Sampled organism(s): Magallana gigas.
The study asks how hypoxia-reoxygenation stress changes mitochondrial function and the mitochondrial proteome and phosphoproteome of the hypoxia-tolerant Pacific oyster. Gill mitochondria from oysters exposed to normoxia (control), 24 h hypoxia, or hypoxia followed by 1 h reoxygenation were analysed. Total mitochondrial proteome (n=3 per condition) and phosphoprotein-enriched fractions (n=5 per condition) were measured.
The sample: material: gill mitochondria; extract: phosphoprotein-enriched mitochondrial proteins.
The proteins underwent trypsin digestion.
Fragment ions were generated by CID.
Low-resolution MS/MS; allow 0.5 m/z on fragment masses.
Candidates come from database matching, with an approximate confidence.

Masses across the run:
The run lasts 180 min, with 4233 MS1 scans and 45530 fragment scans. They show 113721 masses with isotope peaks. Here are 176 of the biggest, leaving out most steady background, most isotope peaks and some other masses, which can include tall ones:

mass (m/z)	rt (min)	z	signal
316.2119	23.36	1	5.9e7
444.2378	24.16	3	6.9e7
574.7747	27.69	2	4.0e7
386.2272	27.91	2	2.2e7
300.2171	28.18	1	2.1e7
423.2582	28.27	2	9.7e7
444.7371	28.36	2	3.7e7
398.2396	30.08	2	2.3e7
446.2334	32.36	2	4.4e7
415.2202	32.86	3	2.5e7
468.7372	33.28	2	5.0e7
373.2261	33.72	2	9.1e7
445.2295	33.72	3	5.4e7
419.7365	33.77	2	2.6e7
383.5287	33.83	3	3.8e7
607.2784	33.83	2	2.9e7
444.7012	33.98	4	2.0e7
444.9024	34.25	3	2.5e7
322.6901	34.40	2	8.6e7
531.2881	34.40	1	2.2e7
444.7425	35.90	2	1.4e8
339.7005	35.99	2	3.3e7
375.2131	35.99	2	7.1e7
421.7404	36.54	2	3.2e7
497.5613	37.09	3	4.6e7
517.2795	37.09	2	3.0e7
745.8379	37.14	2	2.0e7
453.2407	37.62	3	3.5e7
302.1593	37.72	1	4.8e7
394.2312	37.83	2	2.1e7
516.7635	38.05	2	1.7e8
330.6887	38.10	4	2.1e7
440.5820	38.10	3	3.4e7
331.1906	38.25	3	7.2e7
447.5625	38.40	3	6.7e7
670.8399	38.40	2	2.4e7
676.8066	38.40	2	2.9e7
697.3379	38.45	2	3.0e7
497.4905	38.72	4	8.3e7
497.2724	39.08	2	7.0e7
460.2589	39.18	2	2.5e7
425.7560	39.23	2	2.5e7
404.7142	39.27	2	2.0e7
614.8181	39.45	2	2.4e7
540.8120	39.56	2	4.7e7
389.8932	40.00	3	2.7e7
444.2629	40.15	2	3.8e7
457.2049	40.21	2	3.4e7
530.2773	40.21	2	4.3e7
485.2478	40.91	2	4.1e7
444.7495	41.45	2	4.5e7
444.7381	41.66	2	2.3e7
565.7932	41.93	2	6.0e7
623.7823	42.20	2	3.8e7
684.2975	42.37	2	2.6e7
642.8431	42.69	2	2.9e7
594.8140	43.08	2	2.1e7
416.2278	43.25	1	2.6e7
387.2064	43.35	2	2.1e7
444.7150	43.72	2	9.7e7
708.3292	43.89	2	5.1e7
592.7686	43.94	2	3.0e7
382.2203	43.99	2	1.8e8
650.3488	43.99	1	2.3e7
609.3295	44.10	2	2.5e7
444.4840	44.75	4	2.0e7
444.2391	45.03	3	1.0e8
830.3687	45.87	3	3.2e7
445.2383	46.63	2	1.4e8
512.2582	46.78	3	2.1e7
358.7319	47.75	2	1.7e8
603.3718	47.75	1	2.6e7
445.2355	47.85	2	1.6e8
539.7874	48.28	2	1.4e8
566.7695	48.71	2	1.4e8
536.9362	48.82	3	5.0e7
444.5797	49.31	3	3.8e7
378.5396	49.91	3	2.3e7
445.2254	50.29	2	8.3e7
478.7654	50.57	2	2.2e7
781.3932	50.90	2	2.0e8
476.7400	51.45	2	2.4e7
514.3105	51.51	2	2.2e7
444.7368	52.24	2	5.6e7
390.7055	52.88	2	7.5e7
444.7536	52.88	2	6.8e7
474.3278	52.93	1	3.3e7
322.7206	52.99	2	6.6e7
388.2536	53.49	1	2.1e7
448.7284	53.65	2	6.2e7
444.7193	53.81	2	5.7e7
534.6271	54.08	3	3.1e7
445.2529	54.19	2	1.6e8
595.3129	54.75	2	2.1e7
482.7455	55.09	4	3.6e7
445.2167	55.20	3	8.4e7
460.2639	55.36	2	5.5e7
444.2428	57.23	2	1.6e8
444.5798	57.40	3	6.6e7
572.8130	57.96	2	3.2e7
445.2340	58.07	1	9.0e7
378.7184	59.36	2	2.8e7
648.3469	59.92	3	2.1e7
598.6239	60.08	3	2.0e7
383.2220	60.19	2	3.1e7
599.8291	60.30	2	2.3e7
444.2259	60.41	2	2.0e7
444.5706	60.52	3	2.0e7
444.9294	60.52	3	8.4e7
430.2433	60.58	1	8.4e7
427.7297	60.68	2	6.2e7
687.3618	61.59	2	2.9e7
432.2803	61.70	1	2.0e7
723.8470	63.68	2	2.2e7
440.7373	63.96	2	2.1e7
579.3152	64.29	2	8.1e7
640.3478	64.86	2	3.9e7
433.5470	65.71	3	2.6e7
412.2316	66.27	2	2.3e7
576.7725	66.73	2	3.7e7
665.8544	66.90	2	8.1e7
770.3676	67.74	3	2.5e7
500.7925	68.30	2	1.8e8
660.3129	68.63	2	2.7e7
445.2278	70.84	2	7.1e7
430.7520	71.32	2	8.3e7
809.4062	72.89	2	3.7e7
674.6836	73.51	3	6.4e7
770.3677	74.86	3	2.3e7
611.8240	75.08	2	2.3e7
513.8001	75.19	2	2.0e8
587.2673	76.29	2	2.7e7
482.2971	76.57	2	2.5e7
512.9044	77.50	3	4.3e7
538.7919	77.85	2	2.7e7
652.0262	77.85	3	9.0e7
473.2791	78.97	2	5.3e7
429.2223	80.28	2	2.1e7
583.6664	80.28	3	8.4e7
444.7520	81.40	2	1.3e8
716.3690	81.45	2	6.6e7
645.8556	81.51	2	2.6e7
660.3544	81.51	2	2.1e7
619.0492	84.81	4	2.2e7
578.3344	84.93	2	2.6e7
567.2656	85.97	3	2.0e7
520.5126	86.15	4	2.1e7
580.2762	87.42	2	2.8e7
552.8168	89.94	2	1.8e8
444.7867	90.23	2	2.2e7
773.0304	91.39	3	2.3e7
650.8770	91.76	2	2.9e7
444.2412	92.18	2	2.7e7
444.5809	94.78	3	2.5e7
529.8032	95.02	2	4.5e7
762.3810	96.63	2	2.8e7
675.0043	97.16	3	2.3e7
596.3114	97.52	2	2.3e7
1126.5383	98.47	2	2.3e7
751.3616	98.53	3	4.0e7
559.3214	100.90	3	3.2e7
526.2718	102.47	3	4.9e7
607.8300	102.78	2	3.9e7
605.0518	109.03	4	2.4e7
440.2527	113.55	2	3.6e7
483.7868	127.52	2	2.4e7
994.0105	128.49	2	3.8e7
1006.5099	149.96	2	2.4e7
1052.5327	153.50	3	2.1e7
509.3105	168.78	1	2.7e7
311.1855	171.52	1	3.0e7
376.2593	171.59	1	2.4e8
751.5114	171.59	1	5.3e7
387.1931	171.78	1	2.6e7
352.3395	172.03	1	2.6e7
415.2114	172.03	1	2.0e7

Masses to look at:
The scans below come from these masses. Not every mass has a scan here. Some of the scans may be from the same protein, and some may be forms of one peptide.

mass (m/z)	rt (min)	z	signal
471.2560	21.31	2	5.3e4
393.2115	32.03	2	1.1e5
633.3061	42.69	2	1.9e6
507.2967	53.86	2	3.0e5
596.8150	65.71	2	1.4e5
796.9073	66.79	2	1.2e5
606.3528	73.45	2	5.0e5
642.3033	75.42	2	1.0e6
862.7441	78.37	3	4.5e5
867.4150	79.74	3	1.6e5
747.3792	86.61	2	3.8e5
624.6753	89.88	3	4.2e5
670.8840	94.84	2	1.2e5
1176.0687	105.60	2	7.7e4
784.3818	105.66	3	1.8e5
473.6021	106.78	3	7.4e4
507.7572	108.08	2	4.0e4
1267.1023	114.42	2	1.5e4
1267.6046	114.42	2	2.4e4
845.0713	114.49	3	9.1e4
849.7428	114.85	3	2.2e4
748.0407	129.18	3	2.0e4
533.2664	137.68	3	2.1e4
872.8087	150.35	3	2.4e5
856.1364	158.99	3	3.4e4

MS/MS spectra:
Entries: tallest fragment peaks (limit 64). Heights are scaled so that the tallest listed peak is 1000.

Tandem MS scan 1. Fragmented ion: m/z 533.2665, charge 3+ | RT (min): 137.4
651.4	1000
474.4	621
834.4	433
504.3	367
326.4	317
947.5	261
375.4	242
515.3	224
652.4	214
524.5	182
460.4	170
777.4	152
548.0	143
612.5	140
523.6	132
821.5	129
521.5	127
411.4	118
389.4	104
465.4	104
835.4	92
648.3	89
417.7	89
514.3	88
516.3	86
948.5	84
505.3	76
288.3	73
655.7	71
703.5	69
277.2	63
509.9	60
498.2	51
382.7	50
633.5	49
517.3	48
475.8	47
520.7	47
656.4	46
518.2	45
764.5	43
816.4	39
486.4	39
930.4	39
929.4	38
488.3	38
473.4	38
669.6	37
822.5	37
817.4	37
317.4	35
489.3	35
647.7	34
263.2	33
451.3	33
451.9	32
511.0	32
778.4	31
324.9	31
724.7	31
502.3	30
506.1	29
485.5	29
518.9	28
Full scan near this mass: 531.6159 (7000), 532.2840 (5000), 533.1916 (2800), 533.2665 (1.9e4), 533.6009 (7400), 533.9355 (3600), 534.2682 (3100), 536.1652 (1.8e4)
Assigned peaks:
ion	m/z
y2 +IR	288.3
y3 +S	375.4
y4 +E	504.3
y5 +F	651.4
y5++	326.4
y6 +I	764.5
y6++	382.7
y7 +G	821.5
y7++	411.4
y8++ +E	475.8
b5	648.3
b6 +E	777.4
b6++	389.4
b7 +G	834.4
b7++	417.7
b8 +I	947.5
b8++	474.4
b9++ +F	548.0
b10++ +E	612.5
y4-H2O	486.4
b7-H2O	816.4
b8-H2O	929.4
b8-H2O++	465.4
y4 isotope	505.3
y5 isotope	652.4
b6 isotope	778.4
y7 isotope	822.5
b7 isotope	835.4
b8 isotope	948.5
Possible peptides:
1. QYDQLEGIFESIR	99%

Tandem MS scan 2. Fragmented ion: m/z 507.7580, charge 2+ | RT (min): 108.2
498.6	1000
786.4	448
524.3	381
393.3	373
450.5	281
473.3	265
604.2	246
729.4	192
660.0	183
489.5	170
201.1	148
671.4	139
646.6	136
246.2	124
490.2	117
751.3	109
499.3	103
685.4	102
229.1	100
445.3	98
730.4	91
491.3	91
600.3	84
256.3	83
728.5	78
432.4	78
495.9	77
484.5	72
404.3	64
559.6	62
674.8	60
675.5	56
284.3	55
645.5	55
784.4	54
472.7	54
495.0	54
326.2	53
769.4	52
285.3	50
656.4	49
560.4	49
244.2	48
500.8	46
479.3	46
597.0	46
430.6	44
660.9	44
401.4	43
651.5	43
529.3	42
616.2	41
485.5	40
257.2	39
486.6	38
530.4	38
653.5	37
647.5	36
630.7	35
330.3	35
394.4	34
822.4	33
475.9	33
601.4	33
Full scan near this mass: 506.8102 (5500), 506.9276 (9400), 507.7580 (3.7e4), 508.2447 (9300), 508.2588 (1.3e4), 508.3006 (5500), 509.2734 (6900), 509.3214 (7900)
Assigned peaks:
ion	m/z
y2 +AR	246.2
y3 +F	393.3
y4 +M	524.3
y5 +F	671.4
y6 +L	784.4
b4	491.3
b6 +MF	769.4
y2-NH3	229.1
b3-H2O	326.2
b4-H2O	473.3
b7-H2O	822.4
p-H2O++	498.6
y3 isotope	394.4
Possible peptides:
1. ETLFMFAR	99%

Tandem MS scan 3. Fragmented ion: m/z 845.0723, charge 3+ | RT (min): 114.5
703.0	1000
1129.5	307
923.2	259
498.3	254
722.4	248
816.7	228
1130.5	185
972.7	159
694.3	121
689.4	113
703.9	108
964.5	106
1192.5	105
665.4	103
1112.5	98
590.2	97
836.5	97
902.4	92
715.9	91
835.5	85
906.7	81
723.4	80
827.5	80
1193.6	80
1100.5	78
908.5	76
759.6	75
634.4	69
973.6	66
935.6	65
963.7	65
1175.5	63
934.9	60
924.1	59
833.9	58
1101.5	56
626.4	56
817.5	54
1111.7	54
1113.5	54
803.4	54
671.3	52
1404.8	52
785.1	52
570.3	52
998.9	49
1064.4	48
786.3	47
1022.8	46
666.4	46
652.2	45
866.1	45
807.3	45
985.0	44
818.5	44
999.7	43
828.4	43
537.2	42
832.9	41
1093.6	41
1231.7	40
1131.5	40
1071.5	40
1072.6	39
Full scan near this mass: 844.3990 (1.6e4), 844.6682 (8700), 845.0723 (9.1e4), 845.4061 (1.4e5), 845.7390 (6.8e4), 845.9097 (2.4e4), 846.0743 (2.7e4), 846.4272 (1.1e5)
Assigned peaks:
ion	m/z
y5	537.2
y7 +GA	665.4
y8 +G	722.4
y9 +I	835.5
y10 +E	964.5
y15	1404.8
y15++	703.0
y16++ +I	759.6
y17++ +N	816.7
y18++ +V	866.1
y19++ +N	923.2
y20++ +V	972.7
b6	590.2
b7 +V	689.4
b8 +N	803.4
b9 +V	902.4
b18++	906.7
b7-H2O	671.3
b11-NH3	1112.5
b11 or b24++	1129.5
y7 isotope	666.4
y8 isotope	723.4
b11-NH3 isotope	1113.5
Possible peptides:
1. GSDC[Carbamidomethyl]GIVNVNIPTNGAEIGGAFGGEK	90%

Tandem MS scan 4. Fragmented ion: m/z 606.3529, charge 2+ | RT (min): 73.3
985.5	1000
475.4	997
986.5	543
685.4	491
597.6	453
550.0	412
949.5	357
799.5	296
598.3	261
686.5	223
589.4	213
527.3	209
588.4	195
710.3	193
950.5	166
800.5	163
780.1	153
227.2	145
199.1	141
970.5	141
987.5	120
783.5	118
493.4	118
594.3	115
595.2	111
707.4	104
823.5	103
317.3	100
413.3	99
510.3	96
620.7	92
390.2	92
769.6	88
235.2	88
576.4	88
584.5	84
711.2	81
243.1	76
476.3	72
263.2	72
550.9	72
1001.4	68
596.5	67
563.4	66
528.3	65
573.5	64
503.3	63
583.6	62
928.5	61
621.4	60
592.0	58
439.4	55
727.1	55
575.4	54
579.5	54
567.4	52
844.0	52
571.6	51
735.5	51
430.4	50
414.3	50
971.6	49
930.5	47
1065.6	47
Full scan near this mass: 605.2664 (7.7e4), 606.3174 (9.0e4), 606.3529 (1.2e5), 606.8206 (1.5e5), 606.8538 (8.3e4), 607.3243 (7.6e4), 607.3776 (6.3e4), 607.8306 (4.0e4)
Assigned peaks:
ion	m/z
y3 +GLK	317.3
y4 +I	430.4
y6 +GT	588.4
y7 +P	685.4
y8 +N	799.5
y9 +E	928.5
y10 +G	985.5
y10++	493.4
y11++ +L	550.0
b2 +IL	227.2
b5 +GEN	527.3
b11	1065.6
y2-NH3	243.1
b5-NH3	510.3
a2	199.1
b4 or y4-NH3	413.3
p-H2O++	597.6
b5 isotope	528.3
y7 isotope	686.5
y8 isotope	800.5
y10 isotope	986.5
Possible peptides:
1. ILGENPGTIGLK	99%

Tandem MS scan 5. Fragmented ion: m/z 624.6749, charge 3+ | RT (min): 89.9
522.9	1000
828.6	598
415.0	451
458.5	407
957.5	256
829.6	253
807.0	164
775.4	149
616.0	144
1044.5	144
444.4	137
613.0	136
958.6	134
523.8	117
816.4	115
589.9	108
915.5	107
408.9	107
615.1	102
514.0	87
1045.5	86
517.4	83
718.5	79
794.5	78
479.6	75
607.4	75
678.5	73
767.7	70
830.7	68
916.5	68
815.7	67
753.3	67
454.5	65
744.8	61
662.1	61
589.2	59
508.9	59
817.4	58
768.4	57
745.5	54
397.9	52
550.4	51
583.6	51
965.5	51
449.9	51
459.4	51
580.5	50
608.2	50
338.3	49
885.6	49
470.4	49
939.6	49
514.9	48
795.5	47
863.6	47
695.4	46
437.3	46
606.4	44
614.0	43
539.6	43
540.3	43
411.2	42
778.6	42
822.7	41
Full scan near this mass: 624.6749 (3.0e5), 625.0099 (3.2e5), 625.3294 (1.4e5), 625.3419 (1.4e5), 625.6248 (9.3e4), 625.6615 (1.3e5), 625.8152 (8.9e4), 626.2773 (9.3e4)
Assigned peaks:
ion	m/z
y5	517.4
y8 +PTI	828.6
y8++	415.0
y9 +E	957.5
b7	816.4
b7++	408.9
b8 +V	915.5
b8++	458.5
b9 +E	1044.5
b9++	522.9
b12++ +PTI	678.5
b14++ +IS	778.6
b15++ +G	807.0
b16++ +L	863.6
y9-H2O	939.6
b9-H2O++	514.0
b11-H2O++	613.0
b7 isotope	817.4
y8 isotope	829.6
b8 isotope	916.5
y9 isotope	958.6
b9 isotope	1045.5
Possible peptides:
1. IDRPGNYVEPTIISGLK	90%

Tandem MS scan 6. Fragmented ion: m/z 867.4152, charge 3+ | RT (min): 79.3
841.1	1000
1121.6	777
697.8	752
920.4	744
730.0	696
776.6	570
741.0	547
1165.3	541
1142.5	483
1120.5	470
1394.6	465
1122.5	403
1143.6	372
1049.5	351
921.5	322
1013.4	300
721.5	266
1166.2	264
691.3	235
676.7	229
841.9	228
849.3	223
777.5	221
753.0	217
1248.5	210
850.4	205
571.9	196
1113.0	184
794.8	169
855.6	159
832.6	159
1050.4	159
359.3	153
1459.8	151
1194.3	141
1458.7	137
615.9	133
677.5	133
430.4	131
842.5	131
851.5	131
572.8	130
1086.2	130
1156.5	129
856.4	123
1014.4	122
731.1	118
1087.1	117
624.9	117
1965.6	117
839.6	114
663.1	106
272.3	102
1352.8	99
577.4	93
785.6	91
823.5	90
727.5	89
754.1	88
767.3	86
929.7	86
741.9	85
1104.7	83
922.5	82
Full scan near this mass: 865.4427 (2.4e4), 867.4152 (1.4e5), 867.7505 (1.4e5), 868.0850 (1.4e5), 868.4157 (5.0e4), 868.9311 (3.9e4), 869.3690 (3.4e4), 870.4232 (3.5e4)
Assigned peaks:
ion	m/z
y2 +PR	272.3
y3 +S	359.3
y4 +A	430.4
y5 +F	577.4
y6 +N	691.3
y9 +GGD	920.4
y10 +E	1049.5
y11 +A	1120.5
y12 +Q	1248.5
y12++	624.9
y14 +PI	1458.7
y14++	730.0
y15++ +E	794.8
y22++	1194.3
b9	1013.4
b10 +E	1142.5
b10++	571.9
b12 +PI	1352.8
b12++	676.7
b13++ +Q	741.0
b14++ +A	776.6
b15++ +E	841.1
b20++	1086.2
b21++ +A	1121.6
b22++ +S	1165.3
y12-H2O++	615.9
y16-H2O++	841.9
b14-H2O++	767.3
b22-NH3++ or b22-H2O++	1156.5
y9 isotope	921.5
b9 isotope	1014.4
y10 isotope	1050.4
b10 isotope	1143.6
y14 isotope	1459.8
Possible peptides:
1. GRPVVGC[Propionamide]C[Carbamidomethyl]IEPIQAEGGDNFASPR	65%

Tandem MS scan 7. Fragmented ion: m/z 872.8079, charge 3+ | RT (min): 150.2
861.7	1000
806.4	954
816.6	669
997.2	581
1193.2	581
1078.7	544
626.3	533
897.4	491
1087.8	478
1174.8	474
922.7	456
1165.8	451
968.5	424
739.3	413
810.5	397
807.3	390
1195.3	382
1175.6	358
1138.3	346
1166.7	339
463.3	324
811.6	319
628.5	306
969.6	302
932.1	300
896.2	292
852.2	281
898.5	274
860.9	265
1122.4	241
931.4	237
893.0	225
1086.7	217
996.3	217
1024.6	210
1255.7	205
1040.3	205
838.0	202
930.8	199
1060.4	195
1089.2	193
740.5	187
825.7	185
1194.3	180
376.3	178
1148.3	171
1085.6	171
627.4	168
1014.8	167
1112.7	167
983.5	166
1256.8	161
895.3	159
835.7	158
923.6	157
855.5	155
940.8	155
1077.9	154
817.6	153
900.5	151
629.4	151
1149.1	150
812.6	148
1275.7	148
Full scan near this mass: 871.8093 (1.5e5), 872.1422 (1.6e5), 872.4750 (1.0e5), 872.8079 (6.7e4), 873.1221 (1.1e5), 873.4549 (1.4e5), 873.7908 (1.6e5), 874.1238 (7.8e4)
Assigned peaks: nothing assigned
Possible peptides: not identified

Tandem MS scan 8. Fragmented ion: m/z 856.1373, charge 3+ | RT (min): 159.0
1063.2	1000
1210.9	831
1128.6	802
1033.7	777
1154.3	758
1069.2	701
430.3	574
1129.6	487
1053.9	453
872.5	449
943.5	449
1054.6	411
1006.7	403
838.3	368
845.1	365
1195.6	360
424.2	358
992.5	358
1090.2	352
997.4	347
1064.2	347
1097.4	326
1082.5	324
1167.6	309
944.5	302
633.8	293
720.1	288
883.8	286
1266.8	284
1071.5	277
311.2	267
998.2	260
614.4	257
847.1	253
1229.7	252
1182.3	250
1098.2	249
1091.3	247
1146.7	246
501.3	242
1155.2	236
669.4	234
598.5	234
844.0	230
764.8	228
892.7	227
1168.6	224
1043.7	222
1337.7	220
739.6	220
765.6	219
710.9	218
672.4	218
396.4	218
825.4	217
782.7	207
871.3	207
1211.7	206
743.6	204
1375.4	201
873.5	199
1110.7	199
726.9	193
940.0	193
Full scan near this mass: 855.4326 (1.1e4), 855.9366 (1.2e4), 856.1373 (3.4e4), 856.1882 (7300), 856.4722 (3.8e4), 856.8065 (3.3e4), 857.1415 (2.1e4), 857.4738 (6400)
Assigned peaks:
ion	m/z
y4	430.3
y5 +A	501.3
y6 +L	614.4
y8 +EE	872.5
y9 +A	943.5
y10 +Q	1071.5
y11 +G	1128.6
y12 +T	1229.7
y18++	892.7
y20++ +DL	1006.7
y21++ +L	1063.2
b10	1082.5
b11 +L	1195.6
b11++	598.5
b12 +A	1266.8
b12++	633.8
b13 +A	1337.7
b13++	669.4
b14++ +T	720.1
b20++	1033.7
b21++ +A	1069.2
b22++ +G	1097.4
b23++ +L	1154.3
b24++ +I	1210.9
y19-H2O++	940.0
b3-H2O	311.2
b4-H2O	424.2
b14-H2O++	710.9
b15-H2O++	739.6
y22-H2O++ or y11-H2O	1110.7
y8 isotope	873.5
y9 isotope	944.5
y11 isotope	1129.6
Possible peptides:
1. EQAILDLGELLAATGQAEELAGLIK	99%

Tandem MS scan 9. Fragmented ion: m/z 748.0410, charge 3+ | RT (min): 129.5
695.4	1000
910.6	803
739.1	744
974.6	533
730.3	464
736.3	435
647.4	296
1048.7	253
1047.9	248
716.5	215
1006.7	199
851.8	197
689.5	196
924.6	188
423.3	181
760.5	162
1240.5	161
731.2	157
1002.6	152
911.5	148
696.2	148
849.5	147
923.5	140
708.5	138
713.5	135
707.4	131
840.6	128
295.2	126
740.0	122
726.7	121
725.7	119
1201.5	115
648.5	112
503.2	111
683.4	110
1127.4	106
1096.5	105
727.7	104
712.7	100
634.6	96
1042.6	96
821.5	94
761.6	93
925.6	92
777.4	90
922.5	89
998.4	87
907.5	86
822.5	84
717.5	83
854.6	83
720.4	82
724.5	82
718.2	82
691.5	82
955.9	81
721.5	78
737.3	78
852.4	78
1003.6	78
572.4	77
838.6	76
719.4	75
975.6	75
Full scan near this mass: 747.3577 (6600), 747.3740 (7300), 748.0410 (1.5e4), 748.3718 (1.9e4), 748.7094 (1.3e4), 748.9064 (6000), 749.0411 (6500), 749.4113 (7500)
Assigned peaks:
ion	m/z
y2 +FE	295.2
y3 +K	423.3
y9	1002.6
y15++	840.6
b9	998.4
b10 +E	1127.4
b11 +L	1240.5
b17++	910.6
b18++ +K	974.6
b19++ +F	1047.9
y9 isotope	1003.6
Possible peptides:
1. STC[Carbamidomethyl]TINYSAELPLAQGIKFE	90%

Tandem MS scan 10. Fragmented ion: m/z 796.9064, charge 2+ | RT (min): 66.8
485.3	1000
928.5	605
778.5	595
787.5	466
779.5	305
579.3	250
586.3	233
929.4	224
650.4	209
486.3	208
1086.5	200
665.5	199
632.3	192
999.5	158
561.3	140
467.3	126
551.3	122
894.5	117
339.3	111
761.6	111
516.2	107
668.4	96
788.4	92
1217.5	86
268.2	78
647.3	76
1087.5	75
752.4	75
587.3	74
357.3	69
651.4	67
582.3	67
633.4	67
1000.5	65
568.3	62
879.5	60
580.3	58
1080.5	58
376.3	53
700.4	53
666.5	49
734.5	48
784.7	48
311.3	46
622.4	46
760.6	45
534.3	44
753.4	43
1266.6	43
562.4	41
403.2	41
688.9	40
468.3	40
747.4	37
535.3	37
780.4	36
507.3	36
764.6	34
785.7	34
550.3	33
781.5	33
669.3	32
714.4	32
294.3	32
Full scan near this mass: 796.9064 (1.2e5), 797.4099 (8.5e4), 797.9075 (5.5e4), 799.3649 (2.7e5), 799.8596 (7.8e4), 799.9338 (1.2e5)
Assigned peaks:
ion	m/z
y8	928.5
y9 +A	999.5
y10 +S	1086.5
y11 +M	1217.5
y13++ +YL	747.4
b3 +VYL	376.3
b4 +M	507.3
b6-H2O	647.3
p-H2O++	787.5
y8 isotope	929.4
y9 isotope	1000.5
y10 isotope	1087.5
Possible peptides:
1. VYLMSAPNQNLQSK	90%

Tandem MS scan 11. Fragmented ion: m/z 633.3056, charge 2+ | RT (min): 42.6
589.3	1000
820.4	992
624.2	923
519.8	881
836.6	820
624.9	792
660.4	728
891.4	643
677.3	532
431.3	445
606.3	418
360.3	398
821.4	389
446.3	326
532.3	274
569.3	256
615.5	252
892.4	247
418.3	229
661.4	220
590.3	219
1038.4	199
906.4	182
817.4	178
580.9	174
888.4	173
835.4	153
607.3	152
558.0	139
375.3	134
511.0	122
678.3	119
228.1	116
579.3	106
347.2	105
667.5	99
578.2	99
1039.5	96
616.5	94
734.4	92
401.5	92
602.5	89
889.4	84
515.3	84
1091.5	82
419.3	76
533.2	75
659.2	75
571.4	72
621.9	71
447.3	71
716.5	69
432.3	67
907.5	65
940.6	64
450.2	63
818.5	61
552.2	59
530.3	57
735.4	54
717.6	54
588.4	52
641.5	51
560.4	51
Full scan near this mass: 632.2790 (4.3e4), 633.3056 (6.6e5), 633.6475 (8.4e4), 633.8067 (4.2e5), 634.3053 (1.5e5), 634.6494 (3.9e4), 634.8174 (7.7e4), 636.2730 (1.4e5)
Assigned peaks:
ion	m/z
y3 +GQR	360.3
y4 +A	431.3
y5 +T	532.3
y6 +G	589.3
y7 +A	660.4
y8 +C[Carbamidomethyl]	820.4
y9 +A	891.4
y10 +F	1038.4
y10++	519.8
y11++ +V	569.3
b3 +AGV	228.1
b4 +F	375.3
b5 +A	446.3
b6 +C[Carbamidomethyl]	606.3
b7 +A	677.3
b8 +G	734.4
b9 +T	835.4
b10 +A	906.4
b12 +GQ	1091.5
y5-NH3	515.3
y6-H2O	571.4
y11-H2O++	560.4
b6-H2O	588.4
b7-H2O	659.2
b8-H2O	716.5
b9-H2O	817.4
b10-H2O	888.4
a4	347.2
a5	418.3
p-H2O++	624.2
y4 isotope	432.3
b5 isotope	447.3
y5 isotope	533.2
y6 isotope	590.3
b6 isotope	607.3
y7 isotope	661.4
b7 isotope	678.3
b8 isotope	735.4
b9-H2O isotope	818.5
y8 isotope	821.4
b10-H2O isotope	889.4
y9 isotope	892.4
b10 isotope	907.5
y10 isotope	1039.5
Possible peptides:
1. AGVFAC[Carbamidomethyl]AGTAGQR	99%

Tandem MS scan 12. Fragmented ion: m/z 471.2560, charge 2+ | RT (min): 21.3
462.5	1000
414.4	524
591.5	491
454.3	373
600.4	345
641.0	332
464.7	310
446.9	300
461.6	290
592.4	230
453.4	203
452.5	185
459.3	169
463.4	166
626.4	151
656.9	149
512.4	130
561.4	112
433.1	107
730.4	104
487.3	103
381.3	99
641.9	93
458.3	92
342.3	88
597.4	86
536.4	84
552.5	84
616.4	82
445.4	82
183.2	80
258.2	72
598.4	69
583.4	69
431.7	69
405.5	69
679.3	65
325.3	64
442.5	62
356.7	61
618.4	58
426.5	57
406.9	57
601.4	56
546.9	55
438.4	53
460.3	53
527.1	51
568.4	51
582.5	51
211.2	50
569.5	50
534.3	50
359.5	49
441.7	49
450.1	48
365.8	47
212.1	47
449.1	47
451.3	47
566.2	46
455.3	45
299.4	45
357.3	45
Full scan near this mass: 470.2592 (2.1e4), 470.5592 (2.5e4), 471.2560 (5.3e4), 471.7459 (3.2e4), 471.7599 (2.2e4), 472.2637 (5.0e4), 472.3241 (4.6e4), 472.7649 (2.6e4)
Assigned peaks:
ion	m/z
y5	487.3
y6 +E	616.4
y7 +N	730.4
y8++ +P	414.4
b5	512.4
b6 +A	583.4
y3-NH3	342.3
b6-NH3	566.2
b7-NH3	679.3
p-H2O++	462.5
Possible peptides:
1. NPNEGALVK	98%

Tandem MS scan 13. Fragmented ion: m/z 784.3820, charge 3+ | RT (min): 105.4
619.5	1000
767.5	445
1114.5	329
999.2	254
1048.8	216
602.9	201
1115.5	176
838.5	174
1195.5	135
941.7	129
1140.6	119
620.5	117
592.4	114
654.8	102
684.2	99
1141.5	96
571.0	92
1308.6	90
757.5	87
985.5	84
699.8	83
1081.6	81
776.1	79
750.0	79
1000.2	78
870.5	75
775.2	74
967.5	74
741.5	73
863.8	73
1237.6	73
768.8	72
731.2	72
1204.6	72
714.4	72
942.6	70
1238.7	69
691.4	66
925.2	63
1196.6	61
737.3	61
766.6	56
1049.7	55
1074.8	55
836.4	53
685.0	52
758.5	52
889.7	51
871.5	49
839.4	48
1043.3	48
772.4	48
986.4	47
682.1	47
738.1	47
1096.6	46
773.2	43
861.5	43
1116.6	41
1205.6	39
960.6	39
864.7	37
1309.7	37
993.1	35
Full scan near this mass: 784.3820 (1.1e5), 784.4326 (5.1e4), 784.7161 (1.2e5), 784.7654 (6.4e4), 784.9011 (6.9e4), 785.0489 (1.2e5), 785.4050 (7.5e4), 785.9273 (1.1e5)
Assigned peaks:
ion	m/z
y10	1140.6
y10++	571.0
y11 +P	1237.6
y11++	619.5
y12++ +E	684.2
b6	757.5
b7 +L	870.5
b8 +D	985.5
b9 +E	1114.5
b11 +PP	1308.6
b11++	654.8
b17++	993.1
b8-H2O	967.5
b9-H2O	1096.6
b6 isotope	758.5
b7 isotope	871.5
b8 isotope	986.4
b9 isotope	1115.5
y10 isotope	1141.5
y11 isotope	1238.7
b11 isotope	1309.7
Possible peptides:
1. [Acetyl]-SEEKQILDEPPPSYESLYGK	90%

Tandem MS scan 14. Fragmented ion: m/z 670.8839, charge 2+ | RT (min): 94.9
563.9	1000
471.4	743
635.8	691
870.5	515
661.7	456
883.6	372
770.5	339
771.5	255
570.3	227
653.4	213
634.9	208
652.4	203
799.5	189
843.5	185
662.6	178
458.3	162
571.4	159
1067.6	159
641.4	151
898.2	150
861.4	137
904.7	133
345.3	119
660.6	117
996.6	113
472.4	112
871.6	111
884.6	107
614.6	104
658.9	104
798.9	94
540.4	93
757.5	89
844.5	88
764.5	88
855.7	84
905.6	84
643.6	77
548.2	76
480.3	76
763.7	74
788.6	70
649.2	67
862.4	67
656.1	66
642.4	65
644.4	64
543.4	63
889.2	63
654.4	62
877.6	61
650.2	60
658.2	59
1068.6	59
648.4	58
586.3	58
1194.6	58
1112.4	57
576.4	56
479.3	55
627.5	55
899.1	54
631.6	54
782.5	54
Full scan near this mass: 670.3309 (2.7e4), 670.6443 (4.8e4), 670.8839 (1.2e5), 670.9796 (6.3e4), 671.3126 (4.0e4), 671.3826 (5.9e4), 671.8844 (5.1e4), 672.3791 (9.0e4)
Assigned peaks:
ion	m/z
y4	471.4
y5 +V	570.3
y6 +A	641.4
y7 +E	770.5
y8 +I	883.6
y9 +I	996.6
y10 +A	1067.6
y11++ +C[Carbamidomethyl]	614.6
b3 +LC[Carbamidomethyl]A	345.3
b4 +I	458.3
b5 +I	571.4
b8 +EAV	870.5
b11 +PNI	1194.6
a5	543.4
p-H2O++	661.7
y4 isotope	472.4
y6 isotope	642.4
b8 isotope	871.6
y8 isotope	884.6
y10 isotope	1068.6
Possible peptides:
1. LC[Carbamidomethyl]AIIEAVPNIK	99%

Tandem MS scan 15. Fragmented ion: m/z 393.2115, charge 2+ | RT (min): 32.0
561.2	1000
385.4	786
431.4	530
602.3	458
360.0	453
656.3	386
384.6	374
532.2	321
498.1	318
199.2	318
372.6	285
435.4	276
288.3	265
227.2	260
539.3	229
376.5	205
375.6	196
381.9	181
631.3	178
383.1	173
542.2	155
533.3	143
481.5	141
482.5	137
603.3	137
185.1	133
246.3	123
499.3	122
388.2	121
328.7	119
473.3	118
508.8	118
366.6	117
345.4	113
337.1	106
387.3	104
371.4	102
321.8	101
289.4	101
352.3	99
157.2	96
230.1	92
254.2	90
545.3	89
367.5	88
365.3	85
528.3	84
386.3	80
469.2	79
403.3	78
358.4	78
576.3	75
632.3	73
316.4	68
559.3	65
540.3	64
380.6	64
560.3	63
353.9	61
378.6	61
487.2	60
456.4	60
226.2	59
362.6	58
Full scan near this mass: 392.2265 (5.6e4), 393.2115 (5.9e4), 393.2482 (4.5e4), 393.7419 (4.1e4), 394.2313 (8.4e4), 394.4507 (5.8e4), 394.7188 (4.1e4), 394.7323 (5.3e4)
Assigned peaks:
ion	m/z
y3 +DIR	403.3
y4 +E	532.2
y5 +V	631.3
b3 +GPV	254.2
b5 +ED	498.1
a3	226.2
b5 isotope	499.3
y4 isotope	533.3
y5 isotope	632.3
Possible peptides:
1. GPVEDIR	40%

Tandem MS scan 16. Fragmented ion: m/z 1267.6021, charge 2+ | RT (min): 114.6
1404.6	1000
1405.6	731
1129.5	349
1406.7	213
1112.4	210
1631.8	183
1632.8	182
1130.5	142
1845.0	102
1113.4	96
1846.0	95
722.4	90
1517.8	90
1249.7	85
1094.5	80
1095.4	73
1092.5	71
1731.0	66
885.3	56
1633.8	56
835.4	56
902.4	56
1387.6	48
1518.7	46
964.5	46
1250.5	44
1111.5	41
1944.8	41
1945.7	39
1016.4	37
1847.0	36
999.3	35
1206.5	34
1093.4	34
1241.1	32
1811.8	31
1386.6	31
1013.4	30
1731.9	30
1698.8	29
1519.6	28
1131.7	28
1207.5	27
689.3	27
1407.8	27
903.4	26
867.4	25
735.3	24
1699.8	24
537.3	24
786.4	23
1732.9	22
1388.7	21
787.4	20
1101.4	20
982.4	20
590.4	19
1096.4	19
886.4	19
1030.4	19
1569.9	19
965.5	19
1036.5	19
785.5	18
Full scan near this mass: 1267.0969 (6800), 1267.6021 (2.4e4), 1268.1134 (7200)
Assigned peaks:
ion	m/z
y5	537.3
y8 +GGA	722.4
y9 +I	835.4
y10 +E	964.5
y12 +GA	1092.5
y13 +N	1206.5
y15 +PT	1404.6
y16 +I	1517.8
y17 +N	1631.8
y18 +V	1731.0
y19 +N	1845.0
b7	689.3
b9 +NV	902.4
b10 +N	1016.4
b11 +I	1129.5
b17	1698.8
b18 +I	1811.8
y15-H2O	1386.6
y15-NH3	1387.6
b8-NH3	786.4
b9-NH3	885.3
b10-NH3	999.3
b11-H2O	1111.5
b11-NH3	1112.4
b9-NH3 isotope	886.4
b9 isotope	903.4
y10 isotope	965.5
y12 isotope	1093.4
b11-NH3 isotope	1113.4
b11 isotope	1130.5
y13 isotope	1207.5
y15-NH3 isotope	1388.7
y15 isotope	1405.6
y16 isotope	1518.7
y17 isotope	1632.8
b17 isotope	1699.8
y18 isotope	1731.9
y19 isotope	1846.0
Possible peptides:
1. GSDC[Carbamidomethyl]GIVNVNIPTNGAEIGGAFGGEK as its M+1 isotope	85%

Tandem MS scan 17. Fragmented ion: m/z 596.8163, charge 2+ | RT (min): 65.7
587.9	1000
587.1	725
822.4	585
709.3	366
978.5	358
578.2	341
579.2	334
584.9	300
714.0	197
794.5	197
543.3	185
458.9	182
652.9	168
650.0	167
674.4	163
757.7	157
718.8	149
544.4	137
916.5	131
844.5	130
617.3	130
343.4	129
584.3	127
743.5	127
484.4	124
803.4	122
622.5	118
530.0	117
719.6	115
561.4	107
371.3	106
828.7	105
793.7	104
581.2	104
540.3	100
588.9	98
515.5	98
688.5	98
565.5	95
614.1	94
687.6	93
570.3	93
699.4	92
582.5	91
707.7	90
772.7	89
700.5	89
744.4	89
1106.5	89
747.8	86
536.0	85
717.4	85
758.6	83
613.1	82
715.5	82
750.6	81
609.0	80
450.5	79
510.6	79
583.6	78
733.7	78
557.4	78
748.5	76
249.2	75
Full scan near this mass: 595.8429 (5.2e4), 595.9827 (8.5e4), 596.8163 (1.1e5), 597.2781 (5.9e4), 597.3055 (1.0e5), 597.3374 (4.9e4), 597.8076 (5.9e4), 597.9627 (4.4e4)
Assigned peaks:
ion	m/z
y6	709.3
y7 +L	822.4
y9 +GV	978.5
y10++ +T	540.3
b4	371.3
b5 +L	484.4
b6-H2O	581.2
a4	343.4
p-H2O++	587.9
Possible peptides:
1. LTGVLDTSQMK	98%

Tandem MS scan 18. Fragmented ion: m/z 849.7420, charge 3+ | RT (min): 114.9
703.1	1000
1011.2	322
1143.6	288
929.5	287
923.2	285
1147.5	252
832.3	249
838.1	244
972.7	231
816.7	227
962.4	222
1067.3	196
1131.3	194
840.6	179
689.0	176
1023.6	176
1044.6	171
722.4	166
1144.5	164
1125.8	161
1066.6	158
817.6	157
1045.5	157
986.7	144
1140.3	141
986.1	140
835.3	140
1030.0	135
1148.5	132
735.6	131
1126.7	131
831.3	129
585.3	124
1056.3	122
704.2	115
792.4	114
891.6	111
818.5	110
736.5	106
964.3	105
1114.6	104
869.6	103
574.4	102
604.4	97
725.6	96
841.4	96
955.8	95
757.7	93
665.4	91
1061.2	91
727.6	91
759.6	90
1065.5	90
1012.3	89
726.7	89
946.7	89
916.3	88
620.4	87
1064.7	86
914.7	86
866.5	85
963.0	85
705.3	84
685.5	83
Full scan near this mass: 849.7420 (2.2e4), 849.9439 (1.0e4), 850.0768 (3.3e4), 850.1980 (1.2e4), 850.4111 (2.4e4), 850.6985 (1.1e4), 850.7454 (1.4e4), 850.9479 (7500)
Assigned peaks:
ion	m/z
y7	665.4
y8 +G	722.4
y9 +I	835.3
y15++	703.1
y16++ +I	759.6
y17++ +N	816.7
y19++ +NV	923.2
y20++ +V	972.7
b11	1143.6
b16++	792.4
b11 isotope	1144.5
Possible peptides:
1. GSDC[Propionamide]GIVNVNIPTNGAEIGGAFGGEK	35%

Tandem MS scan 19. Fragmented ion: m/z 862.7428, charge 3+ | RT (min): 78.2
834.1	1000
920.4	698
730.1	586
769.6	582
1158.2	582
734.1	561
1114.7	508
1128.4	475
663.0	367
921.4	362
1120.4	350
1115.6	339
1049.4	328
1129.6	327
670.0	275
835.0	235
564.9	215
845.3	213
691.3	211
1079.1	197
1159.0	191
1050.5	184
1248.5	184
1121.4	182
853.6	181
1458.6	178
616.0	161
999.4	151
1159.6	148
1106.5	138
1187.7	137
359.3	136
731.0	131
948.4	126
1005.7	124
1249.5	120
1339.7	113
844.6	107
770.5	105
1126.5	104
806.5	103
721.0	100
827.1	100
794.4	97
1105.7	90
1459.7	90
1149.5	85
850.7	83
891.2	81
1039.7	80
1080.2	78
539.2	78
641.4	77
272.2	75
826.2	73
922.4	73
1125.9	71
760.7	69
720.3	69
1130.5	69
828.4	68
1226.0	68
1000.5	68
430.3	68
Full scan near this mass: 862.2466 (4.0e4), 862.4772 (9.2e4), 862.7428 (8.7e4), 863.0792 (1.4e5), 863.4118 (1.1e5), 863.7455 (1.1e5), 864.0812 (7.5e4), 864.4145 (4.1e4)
Assigned peaks:
ion	m/z
y2 +PR	272.2
y3 +S	359.3
y4 +A	430.3
y6 +NF	691.3
y7 +D	806.5
y9 +GG	920.4
y10 +E	1049.4
y11 +A	1120.4
y12 +Q	1248.5
y14 +PI	1458.6
y14++	730.1
y15++ +E	794.4
y16++ +I	850.7
y19++ +GC[Carbamidomethyl]C[Carbamidomethyl]	1039.7
b9	999.4
b10 +E	1128.4
b10++	564.9
b12++ +PI	670.0
b13++ +Q	734.1
b14++ +A	769.6
b15++ +E	834.1
b17++ +GG	891.2
b18++ +D	948.4
b19++ +N	1005.7
b20++ +F	1079.1
b21++ +A	1114.7
b22++ +S	1158.2
y8-H2O	845.3
y14-H2O++	721.0
b22-NH3++ or b22-H2O++	1149.5
y9 isotope	921.4
b9 isotope	1000.5
y10 isotope	1050.5
y11 isotope	1121.4
b10 isotope	1129.6
y12 isotope	1249.5
y14 isotope	1459.7
Possible peptides:
1. GRPVVGC[Carbamidomethyl]C[Carbamidomethyl]IEPIQAEGGDNFASPR	99%

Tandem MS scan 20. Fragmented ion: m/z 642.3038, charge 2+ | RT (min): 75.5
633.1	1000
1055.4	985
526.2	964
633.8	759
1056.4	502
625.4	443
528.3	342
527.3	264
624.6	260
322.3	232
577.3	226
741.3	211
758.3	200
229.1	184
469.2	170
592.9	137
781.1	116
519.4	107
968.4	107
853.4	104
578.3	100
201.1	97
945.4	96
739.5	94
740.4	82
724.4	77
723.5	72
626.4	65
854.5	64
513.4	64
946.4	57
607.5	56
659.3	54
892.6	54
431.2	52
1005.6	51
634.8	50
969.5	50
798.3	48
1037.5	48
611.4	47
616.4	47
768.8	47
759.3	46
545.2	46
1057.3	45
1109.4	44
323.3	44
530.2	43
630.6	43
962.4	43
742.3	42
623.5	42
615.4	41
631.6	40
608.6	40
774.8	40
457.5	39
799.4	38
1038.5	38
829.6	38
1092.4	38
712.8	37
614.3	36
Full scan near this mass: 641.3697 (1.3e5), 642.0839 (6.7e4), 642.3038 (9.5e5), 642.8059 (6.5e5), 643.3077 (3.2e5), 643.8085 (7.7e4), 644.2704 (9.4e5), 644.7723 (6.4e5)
Assigned peaks:
ion	m/z
y2 +FR	322.3
y3 +F	469.2
y4 +G	526.2
y5 +V	625.4
y6 +N	739.5
y7 +N	853.4
y8 +D	968.4
y9 +S	1055.4
y9++	528.3
y10++ +E	592.9
b2 +VE	229.1
b4 +SD	431.2
b5 +N	545.2
b6 +N	659.3
b7 +V	758.3
b9 +GF	962.4
b10 +F	1109.4
y9-H2O	1037.5
y9-H2O++	519.4
b7-NH3	741.3
b8-NH3	798.3
b9-NH3	945.4
b10-NH3	1092.4
a2	201.1
p-H2O++	633.1
y4 isotope	527.3
y5 isotope	626.4
b7-NH3 isotope	742.3
b7 isotope	759.3
y7 isotope	854.5
b9-NH3 isotope	946.4
y8 isotope	969.5
y9 isotope	1056.4
Possible peptides:
1. VESDNNVGFFR	99%

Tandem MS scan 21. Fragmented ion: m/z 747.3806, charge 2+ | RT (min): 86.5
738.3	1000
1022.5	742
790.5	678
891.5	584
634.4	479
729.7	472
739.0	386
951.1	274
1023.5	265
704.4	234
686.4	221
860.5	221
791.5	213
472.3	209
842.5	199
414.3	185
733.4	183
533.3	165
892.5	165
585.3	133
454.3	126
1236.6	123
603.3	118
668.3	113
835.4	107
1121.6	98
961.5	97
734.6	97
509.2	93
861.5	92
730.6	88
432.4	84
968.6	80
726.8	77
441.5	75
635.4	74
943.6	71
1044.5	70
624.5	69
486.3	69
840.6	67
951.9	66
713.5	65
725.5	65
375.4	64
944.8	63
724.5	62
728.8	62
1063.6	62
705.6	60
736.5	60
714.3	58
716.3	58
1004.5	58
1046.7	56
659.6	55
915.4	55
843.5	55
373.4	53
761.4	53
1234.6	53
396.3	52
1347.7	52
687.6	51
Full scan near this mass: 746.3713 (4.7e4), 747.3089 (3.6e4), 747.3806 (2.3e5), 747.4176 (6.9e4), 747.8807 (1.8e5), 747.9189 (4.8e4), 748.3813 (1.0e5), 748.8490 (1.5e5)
Assigned peaks:
ion	m/z
y4	432.4
y5 +T	533.3
y6 +T	634.4
y7 +V	733.4
y8 +G	790.5
y9 +T	891.5
y10 +M	1022.5
y11 +V	1121.6
y12 +D	1236.6
y13++ +V	668.3
b4	472.3
b5 +M	603.3
b6 +T	704.4
b7 +G	761.4
b8 +V	860.5
b9 +T	961.5
b12 +TGD	1234.6
b13 +L	1347.7
y4-H2O	414.3
y10-H2O	1004.5
b4-H2O	454.3
b5-H2O	585.3
b6-H2O	686.4
b8-H2O	842.5
b9-H2O	943.6
b10-H2O	1044.5
p-H2O++	738.3
y6 isotope	635.4
b6-H2O isotope	687.6
b6 isotope	705.6
y7 isotope	734.6
y8 isotope	791.5
b8 isotope	861.5
y9 isotope	892.5
y10 isotope	1023.5
Possible peptides:
1. [Carbamidomethyl]-TVDVMTGVTTGDLK	70%

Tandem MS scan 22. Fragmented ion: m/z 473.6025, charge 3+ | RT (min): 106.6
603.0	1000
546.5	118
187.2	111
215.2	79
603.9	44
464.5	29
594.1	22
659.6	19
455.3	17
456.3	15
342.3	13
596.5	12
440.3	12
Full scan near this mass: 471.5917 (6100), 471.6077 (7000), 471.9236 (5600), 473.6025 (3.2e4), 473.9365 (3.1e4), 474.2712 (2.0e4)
Assigned peaks:
ion	m/z
y4	464.5
y10++	546.5
y11++ +L	603.0
b2 +TL	215.2
y11-H2O++	594.1
a2 or y2-NH3	187.2
Possible peptides:
1. TLLGKLESLEMGK	90%

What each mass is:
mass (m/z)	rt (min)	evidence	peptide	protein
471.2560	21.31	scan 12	NPNEGALVK	peptidylprolyl isomerase (A0A8W8MXG1)
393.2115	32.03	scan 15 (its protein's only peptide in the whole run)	GPVEDIR (only a guess)	Uncharacterized protein (A0A8W8M073), if the peptide is right (rests on one peptide)
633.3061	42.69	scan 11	AGVFAC[Carbamidomethyl]AGTAGQR	aldehyde dehydrogenase (NAD(+)) (K1RNB6)
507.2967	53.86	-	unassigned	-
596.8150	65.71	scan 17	LTGVLDTSQMK	Heparanase (K1Q170)
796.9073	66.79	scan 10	VYLMSAPNQNLQSK	Heparanase (K1Q170)
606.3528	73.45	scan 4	ILGENPGTIGLK	Iron-sulfur cluster assembly 1 homolog, mitochondrial (K1P9S4)
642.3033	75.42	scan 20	VESDNNVGFFR	Uncharacterized protein (A0A8W8JNF2)
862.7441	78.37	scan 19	GRPVVGC[Carbamidomethyl]C[Carbamidomethyl]IEPIQAEGGDNFASPR	(S)-3-amino-2-methylpropionate transaminase (K1QXS3)
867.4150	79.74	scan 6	GRPVVGC[Propionamide]C[Carbamidomethyl]IEPIQAEGGDNFASPR (uncertain)	(S)-3-amino-2-methylpropionate transaminase (K1QXS3), if the peptide is right
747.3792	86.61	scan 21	[Carbamidomethyl]-TVDVMTGVTTGDLK (uncertain)	FAD-binding PCMH-type domain-containing protein (A0A8W8LPV0), if the peptide is right
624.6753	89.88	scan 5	IDRPGNYVEPTIISGLK	a variant or close relative of aldehyde dehydrogenase (NAD(+)) (K1RNB6)
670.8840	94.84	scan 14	LC[Carbamidomethyl]AIIEAVPNIK	GMP reductase (K1Q5D3)
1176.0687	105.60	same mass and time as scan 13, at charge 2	[Acetyl]-SEEKQILDEPPPSYESLYGK	Uncharacterized protein (A0A8W8JNF2)
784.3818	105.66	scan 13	[Acetyl]-SEEKQILDEPPPSYESLYGK	Uncharacterized protein (A0A8W8JNF2)
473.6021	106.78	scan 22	TLLGKLESLEMGK	aldehyde dehydrogenase (NAD(+)) (K1RNB6)
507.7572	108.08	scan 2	ETLFMFAR	ABC transporter domain-containing protein (A0A8W8HZA8)
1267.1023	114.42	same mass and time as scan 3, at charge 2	GSDC[Carbamidomethyl]GIVNVNIPTNGAEIGGAFGGEK	aldehyde dehydrogenase (NAD(+)) (K1RNB6)
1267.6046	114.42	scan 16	GSDC[Carbamidomethyl]GIVNVNIPTNGAEIGGAFGGEK as its M+1 isotope	aldehyde dehydrogenase (NAD(+)) (K1RNB6)
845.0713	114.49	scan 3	GSDC[Carbamidomethyl]GIVNVNIPTNGAEIGGAFGGEK	aldehyde dehydrogenase (NAD(+)) (K1RNB6)
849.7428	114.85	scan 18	GSDC[Propionamide]GIVNVNIPTNGAEIGGAFGGEK (only a guess)	aldehyde dehydrogenase (NAD(+)) (K1RNB6), if the peptide is right
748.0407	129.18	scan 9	STC[Carbamidomethyl]TINYSAELPLAQGIKFE	aldehyde dehydrogenase (NAD(+)) (K1RNB6)
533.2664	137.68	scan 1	QYDQLEGIFESIR	FAD-binding PCMH-type domain-containing protein (A0A8W8LPV0)
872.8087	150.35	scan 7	unassigned	-
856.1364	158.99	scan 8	EQAILDLGELLAATGQAEELAGLIK	PCI domain-containing protein (A0A8W8MA47)

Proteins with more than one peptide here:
- Scans 3, 5, 9, 11, 16 and 22: 5 peptides of aldehyde dehydrogenase (NAD(+)) (CGI_10015523, K1RNB6, Magallana gigas) or of its close relatives. Scan 18 may belong here too.
- Scans 10 and 17: 2 peptides of Heparanase (CGI_10001843, K1Q170, Magallana gigas). These scans cover residues 414-438 of its 462 residues.
- Scans 13 and 20: 2 peptides of Uncharacterized protein (A0A8W8JNF2, Magallana gigas). These scans cover residues 2-21 and 27-37 of its 210 residues.